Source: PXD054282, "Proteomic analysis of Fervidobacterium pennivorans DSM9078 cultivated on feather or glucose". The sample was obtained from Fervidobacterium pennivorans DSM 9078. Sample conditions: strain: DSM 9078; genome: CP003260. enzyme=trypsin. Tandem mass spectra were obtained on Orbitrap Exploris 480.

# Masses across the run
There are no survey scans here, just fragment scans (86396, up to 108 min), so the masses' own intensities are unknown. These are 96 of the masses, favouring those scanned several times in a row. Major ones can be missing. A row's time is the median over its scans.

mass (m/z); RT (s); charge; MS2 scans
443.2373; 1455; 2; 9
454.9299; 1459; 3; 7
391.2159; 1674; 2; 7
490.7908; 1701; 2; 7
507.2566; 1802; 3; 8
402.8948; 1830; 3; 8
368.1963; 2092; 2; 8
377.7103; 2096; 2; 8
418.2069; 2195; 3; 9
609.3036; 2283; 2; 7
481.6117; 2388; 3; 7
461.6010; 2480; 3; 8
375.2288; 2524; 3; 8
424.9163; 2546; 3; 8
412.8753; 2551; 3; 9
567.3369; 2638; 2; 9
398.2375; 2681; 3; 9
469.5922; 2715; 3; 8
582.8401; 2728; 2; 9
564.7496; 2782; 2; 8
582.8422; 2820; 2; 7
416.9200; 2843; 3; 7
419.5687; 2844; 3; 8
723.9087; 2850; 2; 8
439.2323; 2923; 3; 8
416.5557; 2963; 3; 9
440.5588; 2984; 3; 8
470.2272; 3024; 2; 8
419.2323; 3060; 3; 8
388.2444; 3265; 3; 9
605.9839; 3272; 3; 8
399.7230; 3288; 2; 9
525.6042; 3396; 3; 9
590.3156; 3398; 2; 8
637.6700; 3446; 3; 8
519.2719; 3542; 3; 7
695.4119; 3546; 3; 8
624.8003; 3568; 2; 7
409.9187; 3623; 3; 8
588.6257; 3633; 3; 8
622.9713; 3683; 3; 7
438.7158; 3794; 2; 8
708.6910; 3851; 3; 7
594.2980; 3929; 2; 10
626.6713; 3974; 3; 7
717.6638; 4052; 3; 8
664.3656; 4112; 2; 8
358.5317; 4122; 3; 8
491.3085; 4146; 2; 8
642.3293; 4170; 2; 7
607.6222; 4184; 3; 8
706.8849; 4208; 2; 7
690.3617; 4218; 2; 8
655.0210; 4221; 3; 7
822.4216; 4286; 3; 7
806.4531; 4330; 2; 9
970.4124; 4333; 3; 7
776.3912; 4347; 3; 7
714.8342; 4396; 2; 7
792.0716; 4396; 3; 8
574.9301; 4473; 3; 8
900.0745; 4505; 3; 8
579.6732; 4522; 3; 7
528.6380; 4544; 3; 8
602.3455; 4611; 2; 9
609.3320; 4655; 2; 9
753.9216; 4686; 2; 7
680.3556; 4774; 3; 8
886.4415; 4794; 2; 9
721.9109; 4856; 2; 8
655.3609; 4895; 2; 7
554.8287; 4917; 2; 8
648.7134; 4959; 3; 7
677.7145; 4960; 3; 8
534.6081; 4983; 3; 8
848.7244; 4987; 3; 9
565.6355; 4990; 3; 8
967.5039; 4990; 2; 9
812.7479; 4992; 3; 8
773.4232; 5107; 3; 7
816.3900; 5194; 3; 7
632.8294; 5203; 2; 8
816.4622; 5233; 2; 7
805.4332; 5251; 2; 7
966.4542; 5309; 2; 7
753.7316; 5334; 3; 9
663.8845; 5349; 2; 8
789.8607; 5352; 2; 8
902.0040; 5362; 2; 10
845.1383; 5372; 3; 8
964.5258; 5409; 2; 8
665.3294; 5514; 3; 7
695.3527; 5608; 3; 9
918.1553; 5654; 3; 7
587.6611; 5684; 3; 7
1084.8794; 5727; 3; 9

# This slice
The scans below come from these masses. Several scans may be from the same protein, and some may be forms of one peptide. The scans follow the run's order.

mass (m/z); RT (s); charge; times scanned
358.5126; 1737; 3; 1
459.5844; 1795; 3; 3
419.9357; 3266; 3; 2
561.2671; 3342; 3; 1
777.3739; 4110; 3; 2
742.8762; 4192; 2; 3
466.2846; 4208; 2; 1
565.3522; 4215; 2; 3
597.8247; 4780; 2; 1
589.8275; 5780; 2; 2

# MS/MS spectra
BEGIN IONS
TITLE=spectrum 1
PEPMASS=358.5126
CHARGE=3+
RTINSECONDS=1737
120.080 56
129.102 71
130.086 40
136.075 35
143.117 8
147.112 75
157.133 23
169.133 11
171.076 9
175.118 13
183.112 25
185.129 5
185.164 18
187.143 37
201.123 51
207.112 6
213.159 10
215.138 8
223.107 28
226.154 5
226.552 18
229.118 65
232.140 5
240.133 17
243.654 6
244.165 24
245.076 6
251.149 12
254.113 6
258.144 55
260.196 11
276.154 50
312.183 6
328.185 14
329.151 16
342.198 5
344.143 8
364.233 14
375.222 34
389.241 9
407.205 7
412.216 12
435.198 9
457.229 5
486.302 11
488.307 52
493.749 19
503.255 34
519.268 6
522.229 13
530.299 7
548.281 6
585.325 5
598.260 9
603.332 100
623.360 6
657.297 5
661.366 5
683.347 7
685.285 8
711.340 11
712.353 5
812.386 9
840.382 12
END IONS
Peak labels:
mz,ion
147.112,y1 +K
276.154,y2 +E
389.241,y3 +L
412.216,y6^2 +RDY
493.749,y7^2 +Y
407.205,b3 +SYR
522.229,b4 +D
685.285,b5 +Y
129.102,y1-H2O
130.086,y1-NH3
258.144,y2-H2O
223.107,a2
657.297,a5
435.198,YRD internal
548.281,RDYL internal
598.260,YRDY internal
136.075,immonium Y
Peptide matches:
#1 SYRDYLEK, probability 99%

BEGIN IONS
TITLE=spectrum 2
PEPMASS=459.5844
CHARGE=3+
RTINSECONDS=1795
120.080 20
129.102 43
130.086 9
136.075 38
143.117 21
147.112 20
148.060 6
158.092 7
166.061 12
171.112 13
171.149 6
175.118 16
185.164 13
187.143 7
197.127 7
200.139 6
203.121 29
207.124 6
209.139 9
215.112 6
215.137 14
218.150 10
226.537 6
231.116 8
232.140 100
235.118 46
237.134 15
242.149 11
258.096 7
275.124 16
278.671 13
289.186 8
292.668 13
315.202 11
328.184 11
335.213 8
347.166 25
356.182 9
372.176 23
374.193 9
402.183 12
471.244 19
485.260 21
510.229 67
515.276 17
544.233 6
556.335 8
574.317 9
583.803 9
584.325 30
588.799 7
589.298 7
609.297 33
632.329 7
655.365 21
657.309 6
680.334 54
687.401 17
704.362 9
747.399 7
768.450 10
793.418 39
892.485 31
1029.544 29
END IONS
Peak labels:
mz,ion
175.118,y1 +R
232.140,y2 +G
347.166,y3 +D
510.229,y4 +Y
609.297,y5 +V
680.334,y6 +A
793.418,y7 +L
892.485,y8 +V
1029.544,y9 +H
515.276,y9^2
583.803,y10^2 +H
632.329,y11^2 +P
485.260,b4
584.325,b5 +V
292.668,b5^2
768.450,b7 +LA
158.092,y1-NH3
215.112,y2-NH3
556.335,a5
143.117,AV-CO internal
171.112,AV internal
207.124,PH-CO internal
209.139,HV-CO internal
235.118,PH internal
237.134,HV internal
275.124,HH internal
372.176,PHH internal
374.193,HHV internal
471.244,PHHV internal
655.365,PHHVLA internal
136.075,immonium Y
Peptide matches:
#1 IPHHVLAVYDGR, probability 99%

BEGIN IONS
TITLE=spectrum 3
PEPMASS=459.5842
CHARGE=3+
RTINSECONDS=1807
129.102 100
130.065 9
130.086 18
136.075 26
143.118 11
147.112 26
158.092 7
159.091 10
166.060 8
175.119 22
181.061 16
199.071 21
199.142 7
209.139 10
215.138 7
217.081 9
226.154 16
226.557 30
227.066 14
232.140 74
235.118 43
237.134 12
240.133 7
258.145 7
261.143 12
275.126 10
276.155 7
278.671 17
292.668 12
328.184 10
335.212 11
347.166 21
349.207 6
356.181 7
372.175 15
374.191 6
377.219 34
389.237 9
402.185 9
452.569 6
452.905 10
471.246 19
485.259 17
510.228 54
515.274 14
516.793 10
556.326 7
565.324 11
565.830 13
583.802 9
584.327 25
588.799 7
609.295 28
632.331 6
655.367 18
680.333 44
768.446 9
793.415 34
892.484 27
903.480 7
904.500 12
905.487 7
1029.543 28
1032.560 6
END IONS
Same precursor as scan 2 and at about the same time. Recurring here: scan 2's y5, y6, y7, y8, y9, y9^2, y10^2 and y11^2.
Peak labels:
mz,ion
175.119,y1 +R
232.140,y2 +G
347.166,y3 +D
510.228,y4 +Y
609.295,y5 +V
680.333,y6 +A
793.415,y7 +L
892.484,y8 +V
1029.543,y9 +H
515.274,y9^2
583.802,y10^2 +H
632.331,y11^2 +P
485.259,b4
584.327,b5 +V
292.668,b5^2
349.207,b6^2 +L
768.446,b7 +A
158.092,y1-NH3
209.139,HV-CO internal
235.118,PH internal
237.134,HV internal
275.126,HH internal
372.175,PHH internal
374.191,HHV internal
471.246,PHHV internal
655.367,PHHVLA internal
136.075,immonium Y
Peptide matches:
#1 IPHHVLAVYDGR, probability 99%

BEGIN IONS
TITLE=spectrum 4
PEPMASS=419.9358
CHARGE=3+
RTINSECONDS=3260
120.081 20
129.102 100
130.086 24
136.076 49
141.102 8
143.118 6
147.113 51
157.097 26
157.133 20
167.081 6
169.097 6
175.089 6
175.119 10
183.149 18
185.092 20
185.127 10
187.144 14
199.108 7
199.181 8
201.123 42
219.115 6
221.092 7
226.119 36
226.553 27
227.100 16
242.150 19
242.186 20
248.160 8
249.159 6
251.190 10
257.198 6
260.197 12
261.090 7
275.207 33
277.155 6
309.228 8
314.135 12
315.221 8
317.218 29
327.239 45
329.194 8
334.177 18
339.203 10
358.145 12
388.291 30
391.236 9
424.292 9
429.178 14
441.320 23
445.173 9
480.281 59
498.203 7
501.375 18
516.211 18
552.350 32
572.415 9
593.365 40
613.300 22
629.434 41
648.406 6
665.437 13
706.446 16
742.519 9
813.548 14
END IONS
Peak labels:
mz,ion
147.113,y1 +K
260.197,y2 +L
317.218,y3 +G
480.281,y4 +Y
593.365,y5 +I
706.446,y6 +I
327.239,b3 +KVV
424.292,b4 +P
552.350,b5 +Q
665.437,b6 +I
129.102,y1-H2O
130.086,y1-NH3
242.186,y2-H2O
309.228,b3-H2O
648.406,b6-NH3
334.177,IYG internal
339.203,PQI internal
136.076,immonium Y
Peptide matches:
#1 KVVPQIIYGLK, probability 99%

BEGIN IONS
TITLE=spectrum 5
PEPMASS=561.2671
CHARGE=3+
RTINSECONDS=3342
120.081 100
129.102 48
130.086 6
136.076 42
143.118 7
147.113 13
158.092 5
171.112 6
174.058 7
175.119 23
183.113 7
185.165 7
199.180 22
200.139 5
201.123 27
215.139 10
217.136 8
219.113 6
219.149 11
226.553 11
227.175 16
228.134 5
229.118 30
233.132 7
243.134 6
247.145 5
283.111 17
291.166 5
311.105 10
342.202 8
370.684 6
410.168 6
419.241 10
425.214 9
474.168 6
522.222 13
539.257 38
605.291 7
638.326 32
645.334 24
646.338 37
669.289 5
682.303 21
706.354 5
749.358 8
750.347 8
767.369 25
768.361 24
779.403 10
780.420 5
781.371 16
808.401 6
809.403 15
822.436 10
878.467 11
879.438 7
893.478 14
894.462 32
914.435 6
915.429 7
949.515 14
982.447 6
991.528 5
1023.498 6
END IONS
Peak labels:
mz,ion
175.119,y1 +R
425.214,y3 +SY
539.257,y4 +N
638.326,y5 +V
767.369,y6 +E
914.435,y7 +F
247.145,b2 +FV
605.291,b5 +KDD
768.361,b6 +Y
915.429,b7 +F
158.092,y1-NH3
749.358,y6-H2O
750.347,b6-H2O
219.149,a2
522.222,KDDY internal
120.081,immonium F
136.076,immonium Y
Peptide matches:
#1 FVKDDYFEVNSYR, probability 99%
Probable second peptide in the scan: VELVFEDGSK, 2+, precursor 561.79. Ions: y1 147.113, b2 229.118, y3 291.166, b3 342.202, y6 682.303, y7 781.371, y8 894.462, y9 1023.498

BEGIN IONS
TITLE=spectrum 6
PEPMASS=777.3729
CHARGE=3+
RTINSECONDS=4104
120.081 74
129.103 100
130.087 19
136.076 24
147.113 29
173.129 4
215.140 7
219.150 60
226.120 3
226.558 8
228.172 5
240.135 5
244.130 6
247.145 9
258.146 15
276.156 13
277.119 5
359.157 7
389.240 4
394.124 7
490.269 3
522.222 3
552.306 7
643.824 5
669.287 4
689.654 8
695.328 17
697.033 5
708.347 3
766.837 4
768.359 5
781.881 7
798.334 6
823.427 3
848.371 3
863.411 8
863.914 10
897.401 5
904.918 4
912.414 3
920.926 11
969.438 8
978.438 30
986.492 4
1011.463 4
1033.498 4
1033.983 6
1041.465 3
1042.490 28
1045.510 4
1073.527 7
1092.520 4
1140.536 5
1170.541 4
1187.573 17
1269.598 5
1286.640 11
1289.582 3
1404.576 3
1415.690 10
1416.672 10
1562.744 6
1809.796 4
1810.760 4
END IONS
Against scan 5, the neutral mass is about 648.32 Da heavier. The peaks in common include that scan's b2 and b6. Shifted by that mass: that scan's y1 to 823.427 (y6 here), y3 to 1073.527 (y8 here), y4 to 1187.573 (y9 here), y5 to 1286.640 (y10 here), y6 to 1415.690 (y11 here).
Peak labels:
mz,ion
147.113,y1 +K
276.156,y2 +E
389.240,y3 +L
552.306,y4 +Y
823.427,y6 +RD
986.492,y7 +Y
1073.527,y8 +S
1187.573,y9 +N
1286.640,y10 +V
643.824,y10^2
1415.690,y11 +E
708.347,y11^2
1562.744,y12 +F
781.881,y12^2
863.411,y13^2 +Y
920.926,y14^2 +D
978.438,y15^2 +D
1042.490,y16^2 +K
695.328,y16^3
247.145,b2 +FV
490.269,b4 +KD
768.359,b6 +DY
129.103,y1-H2O
130.087,y1-NH3
258.146,y2-H2O
1170.541,y9-NH3
912.414,y14-NH3^2
969.438,y15-H2O^2
1033.983,y16-NH3^2
219.150,a2
228.172,VK internal
244.130,KD internal
277.119,FE internal
359.157,KDD internal
394.124,DDY internal
522.222,KDDY internal
120.081,immonium F
136.076,immonium Y
863.914,y13^2 13C
Peptide matches:
#1 FVKDDYFEVNSYRDYLEK, probability 99%

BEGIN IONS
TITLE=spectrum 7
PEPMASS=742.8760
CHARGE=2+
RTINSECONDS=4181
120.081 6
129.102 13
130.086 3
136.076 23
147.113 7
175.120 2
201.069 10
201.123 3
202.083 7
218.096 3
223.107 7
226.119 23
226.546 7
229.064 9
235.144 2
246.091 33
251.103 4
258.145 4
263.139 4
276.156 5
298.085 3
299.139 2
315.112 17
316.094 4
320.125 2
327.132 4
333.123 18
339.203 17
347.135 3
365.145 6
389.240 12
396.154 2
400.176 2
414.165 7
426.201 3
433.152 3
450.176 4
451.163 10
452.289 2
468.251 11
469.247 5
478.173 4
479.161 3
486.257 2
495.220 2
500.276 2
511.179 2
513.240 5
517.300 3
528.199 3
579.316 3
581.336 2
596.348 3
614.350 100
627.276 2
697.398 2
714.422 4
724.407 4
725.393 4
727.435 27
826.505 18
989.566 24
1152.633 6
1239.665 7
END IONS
Peak labels:
mz,ion
147.113,y1 +K
276.156,y2 +E
389.240,y3 +I
517.300,y4 +Q
614.350,y5 +P
727.435,y6 +I
826.505,y7 +V
989.566,y8 +Y
1152.633,y9 +Y
1239.665,y10 +S
246.091,b2 +MN
333.123,b3 +S
129.102,y1-H2O
130.086,y1-NH3
258.145,y2-H2O
500.276,y4-NH3
229.064,b2-NH3
315.112,b3-H2O
316.094,b3-NH3
478.173,b4-H2O
479.161,b4-NH3
218.096,a2
202.083,NS internal
223.107,SY-CO internal
226.119,PQ internal
235.144,YV-CO internal
251.103,SY internal
263.139,YV internal
299.139,YY-CO internal
327.132,YY internal
339.203,IPQ internal
347.135,NSY-H2O internal
365.145,NSY internal
396.154,SYY-H2O internal
414.165,SYY internal
426.201,YYV internal
452.289,IPQI internal
136.076,immonium Y
Peptide matches:
#1 MNSYYVIPQIEK, probability 99%

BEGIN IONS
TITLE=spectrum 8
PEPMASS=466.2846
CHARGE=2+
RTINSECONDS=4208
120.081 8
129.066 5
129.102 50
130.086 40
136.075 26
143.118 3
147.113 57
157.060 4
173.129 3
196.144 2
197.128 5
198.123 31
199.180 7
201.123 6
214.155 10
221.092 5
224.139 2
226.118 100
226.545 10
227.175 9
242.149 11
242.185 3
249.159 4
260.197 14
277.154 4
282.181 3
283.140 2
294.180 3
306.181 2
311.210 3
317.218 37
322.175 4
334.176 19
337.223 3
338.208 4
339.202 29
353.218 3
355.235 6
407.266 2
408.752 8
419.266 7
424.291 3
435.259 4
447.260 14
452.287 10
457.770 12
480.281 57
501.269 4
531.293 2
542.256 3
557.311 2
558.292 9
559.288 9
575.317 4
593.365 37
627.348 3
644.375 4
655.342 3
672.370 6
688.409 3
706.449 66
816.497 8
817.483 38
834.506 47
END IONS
Against scan 4, this peptide measures about 326.23 Da lighter. Shared peaks include scan 4's y1, y2, y3, y4, y5 and y6. Shifted by that mass: that scan's b5 to 226.118 (b2 here), b6 to 339.202 (b3 here).
Peak labels:
mz,ion
147.113,y1 +K
260.197,y2 +L
317.218,y3 +G
480.281,y4 +Y
593.365,y5 +I
706.449,y6 +I
834.506,y7 +Q
226.118,b2 +PQ
339.202,b3 +I
452.287,b4 +I
672.370,b6 +YG
129.102,y1-H2O
130.086,y1-NH3
242.185,y2-H2O
817.483,y7-NH3
322.175,b3-NH3
435.259,b4-NH3
655.342,b6-NH3
198.123,a2
311.210,a3
424.291,a4
644.375,a6
457.770,parent-NH3^2
199.180,II-CO internal
214.155,QI-CO internal
221.092,YG internal
227.175,II internal
242.149,QI internal
249.159,IY-CO internal
277.154,IY internal
334.176,IYG internal
355.235,QII internal
447.260,IIYG internal
136.075,immonium Y
Peptide matches:
#1 PQIIYGLK, probability 99%

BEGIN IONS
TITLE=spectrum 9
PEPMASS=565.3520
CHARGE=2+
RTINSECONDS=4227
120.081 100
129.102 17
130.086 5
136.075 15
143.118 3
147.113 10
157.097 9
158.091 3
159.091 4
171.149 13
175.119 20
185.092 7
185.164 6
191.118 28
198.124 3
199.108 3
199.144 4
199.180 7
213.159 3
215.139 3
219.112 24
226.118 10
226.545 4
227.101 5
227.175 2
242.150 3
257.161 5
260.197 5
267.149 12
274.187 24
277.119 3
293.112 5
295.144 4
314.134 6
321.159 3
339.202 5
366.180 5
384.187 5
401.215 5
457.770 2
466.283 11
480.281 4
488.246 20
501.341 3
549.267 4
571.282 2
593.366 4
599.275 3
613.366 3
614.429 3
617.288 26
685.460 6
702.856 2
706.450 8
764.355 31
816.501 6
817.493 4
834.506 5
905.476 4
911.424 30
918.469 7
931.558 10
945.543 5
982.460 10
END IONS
Compared with scan 4, this peptide measures about 128.10 Da lighter. Shared peaks include that scan's y1, y2, y4, y5 and y6. Shifted by that mass: scan 4's b3 to 199.144 (b2 here).
Peak labels:
mz,ion
147.113,y1 +K
260.197,y2 +L
480.281,y4 +YG
593.366,y5 +I
706.450,y6 +I
834.506,y7 +Q
931.558,y8 +P
466.283,y8^2
199.144,b2 +VV
129.102,y1-H2O
130.086,y1-NH3
457.770,y8-NH3^2
171.149,a2
136.075,immonium Y
Peptide matches:
#1 VVPQIIYGLK, probability 99%
Probable second peptide in the scan: FAFFESPER, 2+, precursor 565.27. Ions: y1 175.119, b2 219.112, b3 366.180, y3 401.215, y4 488.246, y5 617.288, y6 764.355, y7 911.424, y8 982.460

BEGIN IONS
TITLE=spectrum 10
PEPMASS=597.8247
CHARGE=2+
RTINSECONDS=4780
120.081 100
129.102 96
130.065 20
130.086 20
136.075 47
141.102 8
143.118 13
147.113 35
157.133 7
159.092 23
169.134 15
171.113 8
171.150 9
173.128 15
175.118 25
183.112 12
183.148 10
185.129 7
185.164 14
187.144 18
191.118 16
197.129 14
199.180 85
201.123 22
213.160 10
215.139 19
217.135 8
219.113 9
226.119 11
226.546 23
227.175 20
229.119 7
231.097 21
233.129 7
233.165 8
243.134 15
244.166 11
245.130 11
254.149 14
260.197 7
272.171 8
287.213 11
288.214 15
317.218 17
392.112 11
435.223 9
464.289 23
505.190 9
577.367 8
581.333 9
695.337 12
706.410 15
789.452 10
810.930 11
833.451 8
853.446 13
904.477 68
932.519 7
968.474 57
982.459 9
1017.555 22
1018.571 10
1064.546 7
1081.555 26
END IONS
Peak labels:
mz,ion
147.113,y1 +K
260.197,y2 +L
317.218,y3 +G
464.289,y4 +F
577.367,y5 +I
706.410,y6 +E
853.446,y7 +M[Oxidation]
968.474,y8 +D
1081.555,y9 +L
227.175,b2 +IL
129.102,y1-H2O
130.086,y1-NH3
789.452,y7-CH4SO
904.477,y8-CH4SO
1017.555,y9-CH4SO
199.180,a2
392.112,DM[Oxidation]E internal
120.081,immonium F
Peptide matches:
#1 ILDM[Oxidation]EIFGLK, probability 99%

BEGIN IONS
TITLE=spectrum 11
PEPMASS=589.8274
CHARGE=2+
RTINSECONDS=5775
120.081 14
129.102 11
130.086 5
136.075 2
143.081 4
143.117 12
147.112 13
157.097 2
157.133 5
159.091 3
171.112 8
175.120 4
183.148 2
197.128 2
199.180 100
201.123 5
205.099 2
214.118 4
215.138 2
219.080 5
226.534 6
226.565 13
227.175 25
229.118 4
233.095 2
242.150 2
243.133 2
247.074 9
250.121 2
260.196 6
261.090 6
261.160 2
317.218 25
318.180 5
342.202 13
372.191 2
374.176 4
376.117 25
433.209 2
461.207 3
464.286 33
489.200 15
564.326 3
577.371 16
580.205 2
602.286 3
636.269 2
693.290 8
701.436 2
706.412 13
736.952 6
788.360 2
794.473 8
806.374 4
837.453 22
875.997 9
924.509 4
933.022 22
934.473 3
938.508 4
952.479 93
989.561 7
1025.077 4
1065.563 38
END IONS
Compared with scan 10, this peptide measures about 15.99 Da lighter. The peaks in common include scan 10's b2, y1, y2, y3, y4, y5 and y6. Moved by the same mass: that scan's y7 to 837.453, y8 to 952.479, y9 to 1065.563.
Peak labels:
mz,ion
147.112,y1 +K
260.196,y2 +L
317.218,y3 +G
464.286,y4 +F
577.371,y5 +I
706.412,y6 +E
837.453,y7 +M
952.479,y8 +D
1065.563,y9 +L
227.175,b2 +IL
342.202,b3 +D
602.286,b5 +ME
129.102,y1-H2O
130.086,y1-NH3
934.473,y8-H2O
199.180,a2
143.117,GL-CO internal
171.112,GL internal
201.123,LD-CO internal
205.099,FG internal
215.138,EI-CO internal
219.080,DM-CO internal
229.118,LD internal
233.095,ME-CO internal
243.133,EI internal
247.074,DM internal
261.090,ME internal
261.160,IF internal
318.180,IFG internal
374.176,MEI internal
376.117,DME internal
489.200,LDME internal
120.081,immonium F
Peptide matches:
#1 ILDMEIFGLK, probability 99%

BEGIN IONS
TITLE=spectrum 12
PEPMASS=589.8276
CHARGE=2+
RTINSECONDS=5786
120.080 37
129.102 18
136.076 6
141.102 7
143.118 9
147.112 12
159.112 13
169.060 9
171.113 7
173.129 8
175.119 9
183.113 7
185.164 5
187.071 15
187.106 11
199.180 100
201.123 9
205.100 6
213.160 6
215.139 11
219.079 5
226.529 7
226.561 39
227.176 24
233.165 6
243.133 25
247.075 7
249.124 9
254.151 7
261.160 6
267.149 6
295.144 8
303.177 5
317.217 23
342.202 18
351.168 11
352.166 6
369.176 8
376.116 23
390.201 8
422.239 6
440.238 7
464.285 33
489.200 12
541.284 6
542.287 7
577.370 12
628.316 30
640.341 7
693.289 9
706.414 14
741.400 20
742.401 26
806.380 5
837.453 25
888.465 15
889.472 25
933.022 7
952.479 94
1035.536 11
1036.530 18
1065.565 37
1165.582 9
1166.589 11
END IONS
Same precursor as scan 11 and at about the same time. The peaks in common include scan 11's y1, y3, y4, y5, y6, y7, y8 and y9.
Peak labels:
mz,ion
147.112,y1 +K
317.217,y3 +GL
464.285,y4 +F
577.370,y5 +I
706.414,y6 +E
837.453,y7 +M
952.479,y8 +D
1065.565,y9 +L
227.176,b2 +IL
342.202,b3 +D
129.102,y1-H2O
199.180,a2
143.118,GL-CO internal
171.113,GL internal
215.139,EI-CO internal
219.079,DM-CO internal
233.165,IF-CO internal
243.133,EI internal
247.075,DM internal
261.160,IF internal
376.116,DME internal
390.201,EIF internal
489.200,LDME internal
120.080,immonium F
Peptide matches:
#1 ILDMEIFGLK, probability 99%
Probable second peptide in the scan: EGLSVLEFFISTHGAR, 3+, precursor 588.31. Ions: y1 175.119, b2 187.071, y3 303.177, y4 440.238, y5 541.284, y6 628.316, y7 741.400, y8 888.465, y9 1035.536

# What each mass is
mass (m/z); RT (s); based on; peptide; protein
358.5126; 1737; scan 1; SYRDYLEK; glyS
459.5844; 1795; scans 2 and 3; IPHHVLAVYDGR; glyS
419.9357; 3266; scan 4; KVVPQIIYGLK; glyS
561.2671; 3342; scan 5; FVKDDYFEVNSYR; glyS
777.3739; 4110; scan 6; FVKDDYFEVNSYRDYLEK; glyS
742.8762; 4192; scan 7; MNSYYVIPQIEK; glyS
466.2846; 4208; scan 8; PQIIYGLK; glyS
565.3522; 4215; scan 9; VVPQIIYGLK; glyS
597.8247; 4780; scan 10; ILDM[Oxidation]EIFGLK; glyS
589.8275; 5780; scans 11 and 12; ILDMEIFGLK; glyS

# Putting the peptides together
- Scans 1, 2, 3, 4, 5, 6, 7, 8, 9, 10, 11 and 12: 9 peptides of Glycine--tRNA ligase beta subunit (glyS, H9UCQ5). These scans cover residues 127-137, 154-175 and 185-214 of its 670 residues.